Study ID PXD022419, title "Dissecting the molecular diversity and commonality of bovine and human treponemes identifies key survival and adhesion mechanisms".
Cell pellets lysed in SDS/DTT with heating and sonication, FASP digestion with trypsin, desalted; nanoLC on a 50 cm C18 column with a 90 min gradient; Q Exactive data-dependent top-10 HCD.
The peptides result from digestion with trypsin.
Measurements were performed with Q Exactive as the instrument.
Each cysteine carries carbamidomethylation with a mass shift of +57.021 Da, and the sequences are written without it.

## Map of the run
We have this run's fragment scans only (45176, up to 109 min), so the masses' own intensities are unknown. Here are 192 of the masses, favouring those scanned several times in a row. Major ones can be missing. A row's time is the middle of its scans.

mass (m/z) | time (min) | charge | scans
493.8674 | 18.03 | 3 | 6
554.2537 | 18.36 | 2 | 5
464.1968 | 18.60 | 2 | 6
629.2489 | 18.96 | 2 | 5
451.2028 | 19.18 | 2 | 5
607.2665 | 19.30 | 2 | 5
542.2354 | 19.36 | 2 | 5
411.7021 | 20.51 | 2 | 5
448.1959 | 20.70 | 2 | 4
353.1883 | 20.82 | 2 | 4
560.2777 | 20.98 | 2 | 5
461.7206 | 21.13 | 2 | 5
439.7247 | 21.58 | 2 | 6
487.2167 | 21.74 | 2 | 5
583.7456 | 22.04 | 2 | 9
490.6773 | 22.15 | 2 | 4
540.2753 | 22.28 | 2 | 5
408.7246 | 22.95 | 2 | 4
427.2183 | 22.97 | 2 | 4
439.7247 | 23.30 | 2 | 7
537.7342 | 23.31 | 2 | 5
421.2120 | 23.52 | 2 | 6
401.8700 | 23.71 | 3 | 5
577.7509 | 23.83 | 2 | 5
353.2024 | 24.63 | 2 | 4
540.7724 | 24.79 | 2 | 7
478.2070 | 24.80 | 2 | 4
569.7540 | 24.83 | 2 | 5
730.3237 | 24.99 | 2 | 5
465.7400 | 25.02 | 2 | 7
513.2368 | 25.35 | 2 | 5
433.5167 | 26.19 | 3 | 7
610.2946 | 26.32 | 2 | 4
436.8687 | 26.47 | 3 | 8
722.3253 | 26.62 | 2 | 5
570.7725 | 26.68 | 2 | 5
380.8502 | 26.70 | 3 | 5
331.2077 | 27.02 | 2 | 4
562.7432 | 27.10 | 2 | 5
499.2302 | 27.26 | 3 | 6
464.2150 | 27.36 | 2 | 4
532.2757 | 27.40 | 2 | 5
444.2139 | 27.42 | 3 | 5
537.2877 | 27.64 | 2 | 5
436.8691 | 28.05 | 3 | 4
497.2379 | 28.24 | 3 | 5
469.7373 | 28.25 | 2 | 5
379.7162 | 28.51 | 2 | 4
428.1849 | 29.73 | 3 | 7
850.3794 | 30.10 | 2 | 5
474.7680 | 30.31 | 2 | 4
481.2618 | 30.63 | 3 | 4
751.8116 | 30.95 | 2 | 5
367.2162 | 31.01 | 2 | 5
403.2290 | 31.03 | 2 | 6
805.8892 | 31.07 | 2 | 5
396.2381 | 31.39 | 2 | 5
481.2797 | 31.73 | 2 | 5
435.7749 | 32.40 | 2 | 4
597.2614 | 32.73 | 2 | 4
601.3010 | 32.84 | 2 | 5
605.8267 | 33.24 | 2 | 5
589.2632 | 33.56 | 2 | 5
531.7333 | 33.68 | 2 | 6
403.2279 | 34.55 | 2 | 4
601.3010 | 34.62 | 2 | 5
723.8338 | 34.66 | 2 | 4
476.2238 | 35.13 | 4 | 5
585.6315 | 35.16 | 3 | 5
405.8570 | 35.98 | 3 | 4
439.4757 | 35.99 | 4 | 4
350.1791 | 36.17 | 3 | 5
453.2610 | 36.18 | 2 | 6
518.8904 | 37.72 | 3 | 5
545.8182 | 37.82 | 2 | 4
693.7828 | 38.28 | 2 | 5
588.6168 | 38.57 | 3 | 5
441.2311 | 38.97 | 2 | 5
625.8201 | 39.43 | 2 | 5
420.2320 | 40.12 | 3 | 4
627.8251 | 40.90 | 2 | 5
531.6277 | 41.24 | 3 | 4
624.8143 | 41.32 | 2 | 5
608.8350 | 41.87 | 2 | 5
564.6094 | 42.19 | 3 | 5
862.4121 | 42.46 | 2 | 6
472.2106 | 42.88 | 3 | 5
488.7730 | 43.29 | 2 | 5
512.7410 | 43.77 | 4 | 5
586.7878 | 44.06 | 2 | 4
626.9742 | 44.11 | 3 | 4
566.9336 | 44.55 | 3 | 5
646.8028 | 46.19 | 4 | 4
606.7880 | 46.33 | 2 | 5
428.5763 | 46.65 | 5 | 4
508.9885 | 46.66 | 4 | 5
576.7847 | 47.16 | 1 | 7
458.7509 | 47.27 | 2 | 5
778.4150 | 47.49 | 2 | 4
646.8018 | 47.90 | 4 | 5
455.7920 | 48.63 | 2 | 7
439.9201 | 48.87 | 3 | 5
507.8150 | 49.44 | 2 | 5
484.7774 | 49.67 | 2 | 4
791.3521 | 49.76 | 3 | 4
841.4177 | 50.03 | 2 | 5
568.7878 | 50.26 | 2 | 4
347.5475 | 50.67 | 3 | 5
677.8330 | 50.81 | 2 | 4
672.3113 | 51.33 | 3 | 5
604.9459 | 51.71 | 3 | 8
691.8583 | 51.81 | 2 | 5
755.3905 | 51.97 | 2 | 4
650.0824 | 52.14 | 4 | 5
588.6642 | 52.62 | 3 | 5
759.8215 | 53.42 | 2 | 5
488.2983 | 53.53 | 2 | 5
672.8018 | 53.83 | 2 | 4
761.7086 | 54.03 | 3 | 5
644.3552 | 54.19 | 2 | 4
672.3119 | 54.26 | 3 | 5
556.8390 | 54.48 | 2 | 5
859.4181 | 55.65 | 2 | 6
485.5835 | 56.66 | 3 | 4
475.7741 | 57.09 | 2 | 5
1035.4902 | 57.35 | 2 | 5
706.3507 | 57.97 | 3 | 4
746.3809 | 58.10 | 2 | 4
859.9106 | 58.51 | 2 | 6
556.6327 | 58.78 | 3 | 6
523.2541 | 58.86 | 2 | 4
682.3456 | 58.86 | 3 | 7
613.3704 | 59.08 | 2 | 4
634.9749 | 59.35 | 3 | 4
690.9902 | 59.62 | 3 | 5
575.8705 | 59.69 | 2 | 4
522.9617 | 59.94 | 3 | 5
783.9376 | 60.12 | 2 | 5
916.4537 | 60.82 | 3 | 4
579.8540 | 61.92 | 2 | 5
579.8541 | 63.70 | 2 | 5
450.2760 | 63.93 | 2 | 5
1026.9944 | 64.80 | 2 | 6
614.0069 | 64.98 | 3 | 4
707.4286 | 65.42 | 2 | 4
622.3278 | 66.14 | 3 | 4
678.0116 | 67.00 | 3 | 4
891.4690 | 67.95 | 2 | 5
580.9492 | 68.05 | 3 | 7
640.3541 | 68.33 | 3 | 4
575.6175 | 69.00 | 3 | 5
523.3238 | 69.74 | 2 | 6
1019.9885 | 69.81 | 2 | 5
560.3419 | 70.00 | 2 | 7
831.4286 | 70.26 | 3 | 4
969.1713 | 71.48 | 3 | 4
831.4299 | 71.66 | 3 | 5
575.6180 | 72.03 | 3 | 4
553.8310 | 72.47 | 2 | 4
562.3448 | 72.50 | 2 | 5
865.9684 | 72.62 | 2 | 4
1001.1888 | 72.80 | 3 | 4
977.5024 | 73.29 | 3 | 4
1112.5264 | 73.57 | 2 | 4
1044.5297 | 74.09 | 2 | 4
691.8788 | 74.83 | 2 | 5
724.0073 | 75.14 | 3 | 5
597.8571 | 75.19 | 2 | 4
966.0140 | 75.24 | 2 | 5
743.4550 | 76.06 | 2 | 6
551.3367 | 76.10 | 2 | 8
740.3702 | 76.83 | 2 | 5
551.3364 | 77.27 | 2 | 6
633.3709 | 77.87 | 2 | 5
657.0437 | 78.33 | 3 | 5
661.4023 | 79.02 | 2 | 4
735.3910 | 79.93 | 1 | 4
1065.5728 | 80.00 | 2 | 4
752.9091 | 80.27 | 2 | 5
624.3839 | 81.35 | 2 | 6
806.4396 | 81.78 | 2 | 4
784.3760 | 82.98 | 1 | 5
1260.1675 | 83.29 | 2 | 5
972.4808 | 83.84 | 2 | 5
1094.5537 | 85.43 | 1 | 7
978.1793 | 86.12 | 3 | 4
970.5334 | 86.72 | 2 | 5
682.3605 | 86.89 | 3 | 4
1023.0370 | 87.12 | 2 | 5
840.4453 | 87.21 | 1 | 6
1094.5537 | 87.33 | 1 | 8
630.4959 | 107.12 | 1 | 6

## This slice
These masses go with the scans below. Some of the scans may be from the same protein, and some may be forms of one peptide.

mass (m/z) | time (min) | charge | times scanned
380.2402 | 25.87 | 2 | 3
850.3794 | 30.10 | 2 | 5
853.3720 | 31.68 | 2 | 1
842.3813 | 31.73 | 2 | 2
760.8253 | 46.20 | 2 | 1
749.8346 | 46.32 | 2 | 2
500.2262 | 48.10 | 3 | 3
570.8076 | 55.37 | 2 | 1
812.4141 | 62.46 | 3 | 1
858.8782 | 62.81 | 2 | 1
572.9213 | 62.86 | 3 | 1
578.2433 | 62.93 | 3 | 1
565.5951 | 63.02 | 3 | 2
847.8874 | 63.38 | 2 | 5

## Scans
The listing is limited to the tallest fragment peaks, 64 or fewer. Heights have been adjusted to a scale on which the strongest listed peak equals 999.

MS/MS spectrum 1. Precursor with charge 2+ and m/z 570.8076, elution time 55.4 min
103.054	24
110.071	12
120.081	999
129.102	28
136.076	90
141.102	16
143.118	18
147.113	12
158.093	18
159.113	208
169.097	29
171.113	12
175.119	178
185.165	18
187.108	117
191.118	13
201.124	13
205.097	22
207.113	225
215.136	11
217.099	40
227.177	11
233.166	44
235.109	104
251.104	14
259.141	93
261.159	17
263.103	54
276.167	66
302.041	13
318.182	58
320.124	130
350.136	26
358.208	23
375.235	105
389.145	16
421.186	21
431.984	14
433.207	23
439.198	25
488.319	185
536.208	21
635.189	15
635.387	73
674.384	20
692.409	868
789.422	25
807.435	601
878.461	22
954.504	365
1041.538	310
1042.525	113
Fragment assignments: 175.119 [y(1) +R]; 276.167 [y(2) +T]; 375.235 [y(3) +V]; 488.319 [y(4) +L]; 635.387 [y(5) +F]; 692.409 [y(6) +G]; 807.435 [y(7) +D]; 954.504 [y(8) +F]; 1041.538 [y(9) +S]; 187.108 [b(2) +VS]; 158.093 [y(1)-NH3]; 259.141 [y(2)-NH3]; 358.208 [y(3)-NH3]; 789.422 [y(7)-H2O]; 169.097 [b(2)-H2O]; 159.113 [a(2)]; 201.124 [int. VT]; 205.097 [int. GF]; 207.113 [int. SF-CO]; 217.099 [int. SF-H2O]; 233.166 [int. FL-CO]; 235.109 [int. SF]; 261.159 [int. FL]; 263.103 [int. FD]; 318.182 [int. GFL]; 320.124 [int. FDG]; 350.136 [int. SFD]; 433.207 [int. DGFL]; 120.081 [F immonium]
Candidate: VSFDGFLVTR 0.99

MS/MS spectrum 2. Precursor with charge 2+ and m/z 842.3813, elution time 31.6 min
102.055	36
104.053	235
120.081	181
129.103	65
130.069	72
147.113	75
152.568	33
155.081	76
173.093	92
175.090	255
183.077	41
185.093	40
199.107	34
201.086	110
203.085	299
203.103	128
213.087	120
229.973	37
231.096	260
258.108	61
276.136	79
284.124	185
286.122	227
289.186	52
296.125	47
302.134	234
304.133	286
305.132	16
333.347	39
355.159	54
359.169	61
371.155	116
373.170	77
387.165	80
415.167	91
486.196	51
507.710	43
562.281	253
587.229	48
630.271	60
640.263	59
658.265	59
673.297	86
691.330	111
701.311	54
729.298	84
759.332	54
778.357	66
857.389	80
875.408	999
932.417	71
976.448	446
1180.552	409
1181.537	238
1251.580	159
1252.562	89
Fragment assignments: 147.113 [y(1) +K]; 289.186 [y(3) +AA]; 562.281 [y(6) +GSE]; 691.330 [y(7) +E]; 778.357 [y(8) +S]; 875.408 [y(9) +P]; 976.448 [y(10) +T]; 1180.552 [y(12) +GF]; 1251.580 [y(13) +A]; 203.085 [b(2) +MA]; 304.133 [b(3) +T]; 129.103 [y(1)-H2O]; 857.389 [y(9)-H2O]; 286.122 [b(3)-H2O]; 415.167 [b(4)-H2O]; 486.196 [b(5)-H2O]; 175.090 [a(2)]; 276.136 [a(3)]; 155.081 [int. AT-H2O]; 173.093 [int. AT]; 183.077 [int. EA-H2O]; 185.093 [int. PS]; 199.107 [int. TP]; 201.086 [int. EA]; 203.103 [int. TE-CO]; 213.087 [int. TE-H2O]; 231.096 [int. TE]; 258.108 [int. EAG]; 284.124 [int. ATE-H2O]; 302.134 [int. ATE]; 371.155 [int. PSEG]; 373.170 [int. ATEA]; 587.229 [int. PSEGSE]; 102.055 [E immonium]; 104.053 [M immonium]; 120.081 [F immonium]
Candidate: MATEAGFTPSEGSEAAK 0.99

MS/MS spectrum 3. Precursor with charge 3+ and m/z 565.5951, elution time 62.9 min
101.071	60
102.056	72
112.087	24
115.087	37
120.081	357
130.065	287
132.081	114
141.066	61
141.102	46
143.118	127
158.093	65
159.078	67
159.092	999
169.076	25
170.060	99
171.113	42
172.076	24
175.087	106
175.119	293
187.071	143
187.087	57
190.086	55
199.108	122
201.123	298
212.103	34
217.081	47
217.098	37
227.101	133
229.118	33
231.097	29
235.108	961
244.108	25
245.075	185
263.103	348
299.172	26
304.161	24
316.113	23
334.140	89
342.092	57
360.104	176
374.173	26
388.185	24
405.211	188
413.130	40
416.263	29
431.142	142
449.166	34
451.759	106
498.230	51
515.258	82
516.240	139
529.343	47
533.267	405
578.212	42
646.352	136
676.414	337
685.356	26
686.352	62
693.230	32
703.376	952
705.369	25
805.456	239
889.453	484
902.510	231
Fragment assignments: 175.119 [y(1) +R]; 304.161 [y(2) +E]; 405.211 [y(3) +T]; 533.267 [y(4) +Q]; 646.352 [y(5) +I]; 703.376 [y(6) +G]; 889.453 [y(7) +W]; 263.103 [b(2) +DF]; 334.140 [b(3) +A]; 449.166 [b(4) +D]; 578.212 [b(5) +E]; 693.230 [b(6) +D]; 158.093 [y(1)-NH3]; 388.185 [y(3)-NH3]; 515.258 [y(4)-H2O]; 516.240 [y(4)-NH3]; 685.356 [y(6)-H2O]; 686.352 [y(6)-NH3]; 235.108 [a(2)]; 143.118 [int. GI-CO]; 159.078 [int. AD-CO]; 171.113 [int. GI]; 187.071 [int. AD]; 217.081 [int. DE-CO]; 231.097 [int. TE]; 244.108 [int. WG]; 245.075 [int. DE]; 299.172 [int. GIQ]; 316.113 [int. ADE]; 342.092 [int. DED-H2O]; 360.104 [int. DED]; 431.142 [int. ADED]; 101.071 [Q immonium]; 102.056 [E immonium]; 112.087 [R-NH3 immonium]; 120.081 [F immonium]; 159.092 [W immonium]
Candidate: DFADEDIWGIQTER 0.99
Apparently also in the isolation window: DIPEFLQLR [z=2] - 229.118 [b(2)]; 416.263 [y(3)]; 529.343 [y(4)]; 676.414 [y(5)]; 805.456 [y(6)]; 902.510 [y(7)]

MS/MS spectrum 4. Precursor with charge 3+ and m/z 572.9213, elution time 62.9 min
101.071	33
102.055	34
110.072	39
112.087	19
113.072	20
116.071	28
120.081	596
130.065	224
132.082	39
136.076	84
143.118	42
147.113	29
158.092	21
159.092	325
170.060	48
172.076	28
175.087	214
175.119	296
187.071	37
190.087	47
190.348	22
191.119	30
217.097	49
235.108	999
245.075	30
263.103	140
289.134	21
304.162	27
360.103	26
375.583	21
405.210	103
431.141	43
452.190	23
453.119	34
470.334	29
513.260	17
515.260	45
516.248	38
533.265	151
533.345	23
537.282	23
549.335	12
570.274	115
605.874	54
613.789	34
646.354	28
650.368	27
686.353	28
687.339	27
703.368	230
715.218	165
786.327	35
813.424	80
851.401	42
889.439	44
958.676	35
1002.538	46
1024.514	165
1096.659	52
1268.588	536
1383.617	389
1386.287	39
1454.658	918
Compared with scan 3, this peptide measures about 21.98 Da heavier. The peaks in common include that scan's b(2), y(1), y(2), y(3), y(4), y(5) and y(6). Shifted by that mass: scan 3's b(6) to 715.218.
Fragment assignments: 175.119 [y(1) +R]; 304.162 [y(2) +E]; 405.210 [y(3) +T]; 533.265 [y(4) +Q]; 646.354 [y(5) +I]; 703.368 [y(6) +G]; 1002.538 [y(8) +IW]; 570.274 [y(9) 2+ +D(na)]; 1268.588 [y(10) +E]; 1383.617 [y(11) +D]; 1454.658 [y(12) +A]; 263.103 [b(2) +DF]; 715.218 [b(6)]; 158.092 [y(1)-NH3]; 515.260 [y(4)-H2O]; 686.353 [y(6)-NH3]; 235.108 [a(2)]; 187.071 [int. AD]; 245.075 [int. DE]; 101.071 [Q immonium]; 102.055 [E immonium]; 112.087 [R-NH3 immonium]; 120.081 [F immonium]; 159.092 [W immonium]
Candidate: DFADEDIWGIQTER and a sodium ion in place of a proton (+21.982 Da), position not fixed by the fragments 0.90

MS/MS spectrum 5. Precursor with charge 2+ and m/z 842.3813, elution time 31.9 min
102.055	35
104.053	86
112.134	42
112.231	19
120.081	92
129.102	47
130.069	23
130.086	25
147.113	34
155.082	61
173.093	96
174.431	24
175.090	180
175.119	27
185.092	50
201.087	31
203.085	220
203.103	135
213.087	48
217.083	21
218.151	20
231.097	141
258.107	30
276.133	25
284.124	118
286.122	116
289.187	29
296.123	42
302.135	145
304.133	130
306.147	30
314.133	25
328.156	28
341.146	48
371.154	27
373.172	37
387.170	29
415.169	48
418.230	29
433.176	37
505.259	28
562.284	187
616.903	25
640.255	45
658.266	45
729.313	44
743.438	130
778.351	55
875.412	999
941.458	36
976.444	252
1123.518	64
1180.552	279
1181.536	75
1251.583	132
Same precursor as scan 2 and at about the same time. The peaks in common include that scan's b(3), y(1), y(3), y(6), y(8), y(9), y(12) and y(13).
Fragment assignments: 147.113 [y(1) +K]; 218.151 [y(2) +A]; 289.187 [y(3) +A]; 418.230 [y(4) +E]; 505.259 [y(5) +S]; 562.284 [y(6) +G]; 778.351 [y(8) +SE]; 875.412 [y(9) +P]; 1123.518 [y(11) +FT]; 1180.552 [y(12) +G]; 1251.583 [y(13) +A]; 203.085 [b(2) +MA]; 304.133 [b(3) +T]; 433.176 [b(4) +E]; 129.102 [y(1)-H2O]; 130.086 [y(1)-NH3]; 286.122 [b(3)-H2O]; 415.169 [b(4)-H2O]; 175.090 [a(2)]; 155.082 [int. AT-H2O]; 173.093 [int. AT]; 185.092 [int. PS]; 201.087 [int. EA]; 203.103 [int. TE-CO]; 213.087 [int. TE-H2O]; 217.083 [int. SE]; 231.097 [int. TE]; 258.107 [int. EAG]; 276.133 [int. AGF]; 284.124 [int. ATE-H2O]; 296.123 [int. PSE-H2O]; 302.135 [int. ATE]; 306.147 [int. GFT]; 314.133 [int. PSE]; 371.154 [int. PSEG]; 373.172 [int. ATEA]; 102.055 [E immonium]; 104.053 [M immonium]; 120.081 [F immonium]
Candidate: MATEAGFTPSEGSEAAK 0.99

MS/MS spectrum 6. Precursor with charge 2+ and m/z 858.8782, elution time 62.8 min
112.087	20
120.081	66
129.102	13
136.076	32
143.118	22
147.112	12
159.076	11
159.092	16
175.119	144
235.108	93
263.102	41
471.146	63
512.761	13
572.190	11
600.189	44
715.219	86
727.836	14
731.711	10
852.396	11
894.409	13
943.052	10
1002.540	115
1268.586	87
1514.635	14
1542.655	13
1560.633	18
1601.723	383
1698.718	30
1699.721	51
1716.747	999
Fragment assignments: 175.119 [y(1) +R]; 1002.540 [y(8)]; 727.836 [y(12) 2+]; 1601.723 [y(13) +F]; 263.102 [b(2) +DF]; 471.146 [b(4) +AD(na)]; 600.189 [b(5) +E]; 715.219 [b(6) +D]; 1542.655 [b(13)]; 235.108 [a(2)]; 1514.635 [a(13)]; 1716.747 [parent]; 112.087 [R-NH3 immonium]; 120.081 [F immonium]; 159.092 [W immonium]
Candidate: DFADEDIWGIQTER with a sodium ion in place of a proton (+21.982 Da) (unlocalised) 0.40

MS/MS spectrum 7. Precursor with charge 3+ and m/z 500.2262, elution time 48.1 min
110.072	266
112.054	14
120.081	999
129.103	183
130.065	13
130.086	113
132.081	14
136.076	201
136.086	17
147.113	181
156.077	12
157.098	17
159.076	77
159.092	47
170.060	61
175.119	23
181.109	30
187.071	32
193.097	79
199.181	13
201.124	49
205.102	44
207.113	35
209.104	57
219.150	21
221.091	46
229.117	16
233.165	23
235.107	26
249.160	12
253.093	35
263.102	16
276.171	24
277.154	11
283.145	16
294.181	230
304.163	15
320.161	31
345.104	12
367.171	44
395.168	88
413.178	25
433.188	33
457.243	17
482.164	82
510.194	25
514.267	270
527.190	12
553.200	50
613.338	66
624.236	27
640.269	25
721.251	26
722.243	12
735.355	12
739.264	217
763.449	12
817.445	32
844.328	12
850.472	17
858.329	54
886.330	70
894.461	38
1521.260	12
Fragment assignments: 147.113 [y(1) +K]; 294.181 [y(2) +F]; 457.243 [y(3) +Y]; 514.267 [y(4) +G]; 613.338 [y(5) +V]; 187.071 [b(2) +DA]; 395.168 [b(4) +AH]; 510.194 [b(5) +D]; 624.236 [b(7) +GG]; 739.264 [b(8) +D]; 886.330 [b(9) +F]; 129.103 [y(1)-H2O]; 130.086 [y(1)-NH3]; 276.171 [y(2)-H2O]; 277.154 [y(2)-NH3]; 721.251 [b(8)-H2O]; 159.076 [a(2)]; 367.171 [a(4)]; 157.098 [int. VG]; 181.109 [int. AH-CO]; 193.097 [int. GY-CO]; 209.104 [int. AH]; 221.091 [int. GY]; 235.107 [int. DF-CO]; 253.093 [int. HD]; 263.102 [int. DF]; 304.163 [int. FVG]; 320.161 [int. VGY]; 345.104 [int. DGGD]; 110.072 [H immonium]; 120.081 [F immonium]; 136.076 [Y immonium]
Candidate: DAAHDGGDFVGYFK 0.99

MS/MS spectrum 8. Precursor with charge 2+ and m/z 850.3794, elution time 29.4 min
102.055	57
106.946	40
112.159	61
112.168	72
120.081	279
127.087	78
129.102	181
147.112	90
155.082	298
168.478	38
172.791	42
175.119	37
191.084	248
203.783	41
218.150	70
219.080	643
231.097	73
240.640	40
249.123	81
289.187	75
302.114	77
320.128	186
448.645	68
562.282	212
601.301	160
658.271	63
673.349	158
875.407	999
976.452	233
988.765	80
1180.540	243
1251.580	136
Compared with scan 2, the neutral mass is about 16.00 Da heavier. The peaks in common include that scan's y(1), y(3), y(6), y(9), y(10), y(12) and y(13). Shifted by that mass: scan 2's b(2) to 219.080, b(3) to 320.128.
Fragment assignments: 147.112 [y(1) +K]; 218.150 [y(2) +A]; 289.187 [y(3) +A]; 562.282 [y(6) +GSE]; 875.407 [y(9) +PSE]; 976.452 [y(10) +T]; 1180.540 [y(12) +GF]; 1251.580 [y(13) +A]; 219.080 [b(2) +M(ox)A]; 320.128 [b(3) +T]; 129.102 [y(1)-H2O]; 155.082 [b(2)-CH4SO]; 302.114 [b(3)-H2O]; 191.084 [a(2)]; 231.097 [int. TE]; 249.123 [int. FT]; 102.055 [E immonium]; 120.081 [F immonium]
Candidate: M(ox)ATEAGFTPSEGSEAAK 0.99

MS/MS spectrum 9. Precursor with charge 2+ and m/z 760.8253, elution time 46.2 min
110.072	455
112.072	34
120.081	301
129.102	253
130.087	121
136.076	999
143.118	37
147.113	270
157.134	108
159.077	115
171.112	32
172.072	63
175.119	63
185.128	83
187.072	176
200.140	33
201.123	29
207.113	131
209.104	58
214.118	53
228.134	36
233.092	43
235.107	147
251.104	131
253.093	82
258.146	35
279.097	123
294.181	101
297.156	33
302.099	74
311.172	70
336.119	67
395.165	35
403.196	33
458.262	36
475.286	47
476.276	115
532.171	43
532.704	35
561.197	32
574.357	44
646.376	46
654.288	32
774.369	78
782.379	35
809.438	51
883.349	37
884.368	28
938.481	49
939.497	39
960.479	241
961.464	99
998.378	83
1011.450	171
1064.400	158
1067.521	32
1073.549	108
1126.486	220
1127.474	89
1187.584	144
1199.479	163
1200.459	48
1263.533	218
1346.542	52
Against scan 7, this peptide measures about 21.98 Da heavier. Recurring here: scan 7's b(2), b(4), y(1) and y(2).
Fragment assignments: 147.113 [y(1) +K]; 294.181 [y(2) +F]; 1011.450 [y(9)]; 1126.486 [y(10) +D]; 1263.533 [y(11) +H]; 187.072 [b(2) +DA]; 395.165 [b(4) +AH]; 1064.400 [b(11)]; 532.704 [b(11) 2+]; 129.102 [y(1)-H2O]; 130.087 [y(1)-NH3]; 159.077 [a(2)]; 209.104 [int. AH]; 253.093 [int. HD]; 110.072 [H immonium]; 120.081 [F immonium]; 136.076 [Y immonium]
Candidate: DAAHDGGDFVGYFK with a sodium ion in place of a proton (+21.982 Da); the site is not settled 0.90

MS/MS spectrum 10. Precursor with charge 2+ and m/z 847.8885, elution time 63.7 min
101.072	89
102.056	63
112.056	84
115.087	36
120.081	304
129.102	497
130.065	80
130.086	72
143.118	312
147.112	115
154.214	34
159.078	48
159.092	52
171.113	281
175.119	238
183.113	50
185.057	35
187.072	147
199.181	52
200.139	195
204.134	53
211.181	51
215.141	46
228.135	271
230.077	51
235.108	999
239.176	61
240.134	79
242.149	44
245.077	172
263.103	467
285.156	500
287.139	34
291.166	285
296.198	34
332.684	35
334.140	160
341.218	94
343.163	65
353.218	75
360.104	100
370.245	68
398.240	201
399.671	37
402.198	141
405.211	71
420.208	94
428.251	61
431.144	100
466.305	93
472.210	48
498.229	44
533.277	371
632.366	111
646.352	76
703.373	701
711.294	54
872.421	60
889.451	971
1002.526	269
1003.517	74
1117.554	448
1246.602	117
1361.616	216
Same neutral mass as scan 3, at another charge. Shared peaks include scan 3's b(2), b(3), y(1), y(3), y(5), y(6) and y(7).
Fragment assignments: 175.119 [y(1) +R]; 405.211 [y(3) +TE]; 646.352 [y(5) +IQ]; 703.373 [y(6) +G]; 889.451 [y(7) +W]; 1002.526 [y(8) +I]; 1117.554 [y(9) +D]; 1246.602 [y(10) +E]; 1361.616 [y(11) +D]; 263.103 [b(2) +DF]; 334.140 [b(3) +A]; 287.139 [y(2)-NH3]; 872.421 [y(7)-NH3]; 235.108 [a(2)]; 159.078 [int. AD-CO]; 187.072 [int. AD]; 242.149 [int. IQ]; 245.077 [int. DE]; 360.104 [int. DED]; 431.144 [int. ADED]; 101.072 [Q immonium]; 102.056 [E immonium]; 120.081 [F immonium]; 159.092 [W immonium]
Candidate: DFADEDIWGIQTER 0.99
Apparently also in the isolation window: GLNLILGDGIKEINDDNIVLESGK [z=3] - 147.112 [y(1)]; 171.113 [b(2)]; 204.134 [y(2)]; 285.156 [b(3)]; 291.166 [y(3)]; 398.240 [b(4)]; 420.208 [y(4)]

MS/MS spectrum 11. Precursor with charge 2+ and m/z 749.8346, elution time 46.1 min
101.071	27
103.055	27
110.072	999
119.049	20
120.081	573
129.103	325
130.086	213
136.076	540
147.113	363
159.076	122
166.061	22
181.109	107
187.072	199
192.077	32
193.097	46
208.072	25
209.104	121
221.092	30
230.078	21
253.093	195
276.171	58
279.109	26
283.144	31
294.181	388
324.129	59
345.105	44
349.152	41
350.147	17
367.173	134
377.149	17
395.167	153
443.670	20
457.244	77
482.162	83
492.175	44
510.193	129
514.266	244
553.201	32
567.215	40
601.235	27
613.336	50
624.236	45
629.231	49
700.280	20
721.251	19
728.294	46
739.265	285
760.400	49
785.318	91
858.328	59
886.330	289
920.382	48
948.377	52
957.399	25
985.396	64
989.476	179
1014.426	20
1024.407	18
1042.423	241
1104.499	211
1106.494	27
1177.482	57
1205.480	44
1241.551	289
Same neutral mass as scan 7, at another charge, but 2 min earlier. Recurring here: scan 7's b(7), b(8), b(9), y(1), y(2), y(3), y(4) and y(5).
Fragment assignments: 147.113 [y(1) +K]; 294.181 [y(2) +F]; 457.244 [y(3) +Y]; 514.266 [y(4) +G]; 613.336 [y(5) +V]; 760.400 [y(6) +F]; 989.476 [y(9) +GGD]; 1104.499 [y(10) +D]; 1241.551 [y(11) +H]; 187.072 [b(2) +DA]; 395.167 [b(4) +AH]; 510.193 [b(5) +D]; 567.215 [b(6) +G]; 624.236 [b(7) +G]; 739.265 [b(8) +D]; 886.330 [b(9) +F]; 443.670 [b(9) 2+]; 985.396 [b(10) +V]; 1042.423 [b(11) +G]; 1205.480 [b(12) +Y]; 129.103 [y(1)-H2O]; 130.086 [y(1)-NH3]; 276.171 [y(2)-H2O]; 721.251 [b(8)-H2O]; 1024.407 [b(11)-H2O]; 159.076 [a(2)]; 367.173 [a(4)]; 957.399 [a(10)]; 1014.426 [a(11)]; 1177.482 [a(12)]; 181.109 [int. AH-CO]; 193.097 [int. GY-CO]; 209.104 [int. AH]; 221.092 [int. GY]; 230.078 [int. DGG]; 253.093 [int. HD]; 324.129 [int. AHD]; 345.105 [int. DGGD]; 110.072 [H immonium]; 120.081 [F immonium]; 136.076 [Y immonium]
Candidate: DAAHDGGDFVGYFK 0.99

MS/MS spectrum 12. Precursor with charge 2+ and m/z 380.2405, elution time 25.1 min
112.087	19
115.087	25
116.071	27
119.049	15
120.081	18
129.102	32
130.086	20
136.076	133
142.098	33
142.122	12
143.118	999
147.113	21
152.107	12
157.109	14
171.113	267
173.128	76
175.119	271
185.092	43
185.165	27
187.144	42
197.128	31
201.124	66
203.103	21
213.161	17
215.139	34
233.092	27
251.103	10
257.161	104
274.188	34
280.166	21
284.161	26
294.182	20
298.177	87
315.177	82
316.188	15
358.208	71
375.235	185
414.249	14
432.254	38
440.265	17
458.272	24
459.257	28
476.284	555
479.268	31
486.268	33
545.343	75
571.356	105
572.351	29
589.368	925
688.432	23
Fragment assignments: 175.119 [y(1) +R]; 274.188 [y(2) +V]; 375.235 [y(3) +T]; 476.284 [y(4) +T]; 589.368 [y(5) +L]; 688.432 [y(6) +V]; 171.113 [b(2) +AV]; 157.109 [y(1)-H2O]; 257.161 [y(2)-NH3]; 358.208 [y(3)-NH3]; 458.272 [y(4)-H2O]; 459.257 [y(4)-NH3]; 571.356 [y(5)-H2O]; 143.118 [a(2)]; 173.128 [int. TV-CO]; 185.092 [int. TT-H2O]; 185.165 [int. VL-CO]; 187.144 [int. LT-CO]; 197.128 [int. LT-H2O]; 201.124 [int. TV]; 203.103 [int. TT]; 213.161 [int. VL]; 215.139 [int. LT]; 298.177 [int. LTT-H2O]; 316.188 [int. LTT]; 112.087 [R-NH3 immonium]
Candidate: AVLTTVR 0.99

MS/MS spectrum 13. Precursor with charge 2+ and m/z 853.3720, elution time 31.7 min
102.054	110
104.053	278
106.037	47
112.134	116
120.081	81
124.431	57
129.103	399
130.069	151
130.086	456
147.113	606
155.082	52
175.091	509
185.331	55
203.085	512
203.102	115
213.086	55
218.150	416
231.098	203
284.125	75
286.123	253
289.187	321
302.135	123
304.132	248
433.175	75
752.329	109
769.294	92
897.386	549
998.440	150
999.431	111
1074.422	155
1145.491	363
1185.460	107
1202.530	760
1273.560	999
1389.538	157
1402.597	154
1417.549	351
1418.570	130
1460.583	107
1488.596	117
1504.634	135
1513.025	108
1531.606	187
Relative to scan 2, this peptide measures about 21.98 Da heavier. The peaks in common include that scan's b(2), b(3), y(1) and y(3). Moved by the same mass: that scan's y(9) to 897.386, y(10) to 998.440, y(12) to 1202.530, y(13) to 1273.560.
Fragment assignments: 147.113 [y(1) +K]; 218.150 [y(2) +A]; 289.187 [y(3) +A]; 897.386 [y(9)]; 998.440 [y(10) +T]; 1202.530 [y(12) +GF]; 1273.560 [y(13) +A]; 1402.597 [y(14) +E]; 752.329 [y(15) 2+ +T]; 203.085 [b(2) +MA]; 304.132 [b(3) +T]; 433.175 [b(4) +E]; 1417.549 [b(14)]; 1488.596 [b(15) +A]; 129.103 [y(1)-H2O]; 130.086 [y(1)-NH3]; 286.123 [b(3)-H2O]; 175.091 [a(2)]; 203.102 [int. TE-CO]; 213.086 [int. TE-H2O]; 231.098 [int. TE]; 284.125 [int. ATE-H2O]; 302.135 [int. ATE]; 102.054 [E immonium]; 104.053 [M immonium]; 120.081 [F immonium]
Candidate: MATEAGFTPSEGSEAAK, carrying a sodium ion in place of a proton (+21.982 Da) at an undetermined site 0.90

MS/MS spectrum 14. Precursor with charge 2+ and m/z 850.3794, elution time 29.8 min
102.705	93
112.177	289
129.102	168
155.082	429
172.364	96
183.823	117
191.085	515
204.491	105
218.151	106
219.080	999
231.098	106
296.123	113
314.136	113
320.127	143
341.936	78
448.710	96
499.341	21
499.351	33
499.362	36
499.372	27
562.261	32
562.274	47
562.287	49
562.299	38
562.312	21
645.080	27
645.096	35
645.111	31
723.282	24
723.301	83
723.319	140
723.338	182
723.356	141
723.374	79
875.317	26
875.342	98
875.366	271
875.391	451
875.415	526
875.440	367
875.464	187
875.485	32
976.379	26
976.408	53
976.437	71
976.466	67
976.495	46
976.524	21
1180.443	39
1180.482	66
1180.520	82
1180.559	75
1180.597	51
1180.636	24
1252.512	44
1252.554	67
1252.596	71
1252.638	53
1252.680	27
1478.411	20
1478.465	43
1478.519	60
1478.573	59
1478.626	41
The same precursor as scan 8 and at about the same time. Recurring here: scan 8's b(2), b(3), y(2), y(6), y(9), y(10) and y(12).
Fragment assignments: 218.151 [y(2) +AK]; 562.287 [y(6)]; 875.415 [y(9) +PSE]; 976.466 [y(10) +T]; 562.261 [y(11) 2+ +F]; 1180.559 [y(12) +G]; 219.080 [b(2) +M(ox)A]; 320.127 [b(3) +T]; 129.102 [y(1)-H2O]; 155.082 [b(2)-CH4SO]; 191.085 [a(2)]; 314.136 [int. PSE]
Candidate: M(ox)ATEAGFTPSEGSEAAK 0.99

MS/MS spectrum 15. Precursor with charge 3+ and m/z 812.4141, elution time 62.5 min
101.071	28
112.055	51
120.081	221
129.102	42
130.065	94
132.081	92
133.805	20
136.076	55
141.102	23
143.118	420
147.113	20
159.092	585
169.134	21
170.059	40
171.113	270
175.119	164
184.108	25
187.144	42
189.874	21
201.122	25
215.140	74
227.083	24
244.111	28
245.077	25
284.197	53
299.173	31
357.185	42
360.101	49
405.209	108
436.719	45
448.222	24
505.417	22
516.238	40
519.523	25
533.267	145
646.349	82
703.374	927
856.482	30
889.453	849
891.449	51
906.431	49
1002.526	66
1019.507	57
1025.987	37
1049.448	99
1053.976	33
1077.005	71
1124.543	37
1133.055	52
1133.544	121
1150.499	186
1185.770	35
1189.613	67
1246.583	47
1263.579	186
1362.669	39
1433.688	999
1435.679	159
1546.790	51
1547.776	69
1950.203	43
Against scan 3, this peptide measures about 740.46 Da heavier. Shared peaks include scan 3's y(1), y(3), y(4), y(5), y(6) and y(7). Moved by the same mass: scan 3's b(4) to 1189.613 (b(11) here), b(6) to 1433.688 (b(13) here).
Fragment assignments: 175.119 [y(1) +R]; 405.209 [y(3) +TE]; 533.267 [y(4) +Q]; 646.349 [y(5) +I]; 703.374 [y(6) +G]; 889.453 [y(7) +W]; 1002.526 [y(8) +I]; 1246.583 [y(10) +ED]; 1025.987 [y(17) 2+]; 1133.055 [y(19) 2+ +LT]; 171.113 [b(2) +AV]; 284.197 [b(3) +L]; 856.482 [b(8)]; 1189.613 [b(11) +FAD]; 1433.688 [b(13) +ED]; 1546.790 [b(14) +I]; 516.238 [y(4)-NH3]; 436.719 [y(7)-NH3 2+]; 1124.543 [y(19)-NH3 2+]; 143.118 [a(2)]; 187.144 [int. LT-CO]; 201.122 [int. TV]; 215.140 [int. LT]; 245.077 [int. DE]; 299.173 [int. GIQ]; 360.101 [int. DED]; 101.071 [Q immonium]; 120.081 [F immonium]; 159.092 [W immonium]
Candidate: AVLTTVRDFADEDIWGIQTER 0.99

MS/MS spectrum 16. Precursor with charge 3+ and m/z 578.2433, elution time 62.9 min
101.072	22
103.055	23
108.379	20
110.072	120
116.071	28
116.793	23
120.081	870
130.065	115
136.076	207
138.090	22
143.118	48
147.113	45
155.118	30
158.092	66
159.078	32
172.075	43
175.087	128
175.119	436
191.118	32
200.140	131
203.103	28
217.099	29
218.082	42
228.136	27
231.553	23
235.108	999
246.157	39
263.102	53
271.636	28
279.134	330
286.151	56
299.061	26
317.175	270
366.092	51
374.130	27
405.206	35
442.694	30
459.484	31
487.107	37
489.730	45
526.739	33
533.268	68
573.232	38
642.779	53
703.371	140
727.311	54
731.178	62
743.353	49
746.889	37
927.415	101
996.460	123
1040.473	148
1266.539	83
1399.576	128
Compared with scan 3, this peptide measures about 37.94 Da heavier. Recurring here: scan 3's b(2), y(1), y(3), y(4) and y(6). Shifted by that mass: that scan's b(6) to 731.178.
Fragment assignments: 175.119 [y(1) +R]; 405.206 [y(3) +TE]; 533.268 [y(4) +Q]; 703.371 [y(6) +GI]; 642.779 [y(10) 2+]; 1399.576 [y(11) +D]; 263.102 [b(2) +DF]; 731.178 [b(6)]; 158.092 [y(1)-NH3]; 286.151 [y(2)-H2O]; 1266.539 [y(10)-H2O]; 235.108 [a(2)]; 101.072 [Q immonium]; 120.081 [F immonium]
Candidate: DFADEDIWGIQTER with a calcium ion in place of two protons (+37.947 Da); the site is not settled 0.90

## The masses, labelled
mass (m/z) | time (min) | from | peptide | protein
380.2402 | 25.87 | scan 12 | AVLTTVR | flaA
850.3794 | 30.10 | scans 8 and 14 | M(ox)ATEAGFTPSEGSEAAK | flaA
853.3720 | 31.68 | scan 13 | MATEAGFTPSEGSEAAK, carrying a sodium ion in place of a proton (+21.982 Da) at an undetermined site | flaA
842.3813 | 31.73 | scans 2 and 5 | MATEAGFTPSEGSEAAK | flaA
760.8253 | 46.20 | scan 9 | DAAHDGGDFVGYFK with a sodium ion in place of a proton (+21.982 Da); the site is not settled | flaA
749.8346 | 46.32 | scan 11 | DAAHDGGDFVGYFK | flaA
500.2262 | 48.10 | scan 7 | DAAHDGGDFVGYFK | flaA
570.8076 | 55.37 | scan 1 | VSFDGFLVTR | flaA
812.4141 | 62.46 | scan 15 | AVLTTVRDFADEDIWGIQTER | flaA
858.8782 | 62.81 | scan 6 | DFADEDIWGIQTER with a sodium ion in place of a proton (+21.982 Da) (unlocalised) (only a guess) | flaA, if the peptide is right
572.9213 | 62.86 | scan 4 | DFADEDIWGIQTER, carrying a sodium ion in place of a proton (+21.982 Da) at an undetermined site | flaA
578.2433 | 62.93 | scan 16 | DFADEDIWGIQTER with a calcium ion in place of two protons (+37.947 Da) (unlocalised) | flaA
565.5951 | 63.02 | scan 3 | DFADEDIWGIQTER | flaA
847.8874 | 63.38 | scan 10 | DFADEDIWGIQTER | flaA

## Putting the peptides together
- Scans 1, 2, 3, 4, 5, 7, 8, 9, 10, 11, 12, 13, 14, 15 and 16: 6 peptides of Flagellar filament outer layer protein (flaA, S6A3W7, Treponema pedis). These scans cover residues 254-277, 286-306 and 332-348 of its 359 residues. Scan 6 may belong here too.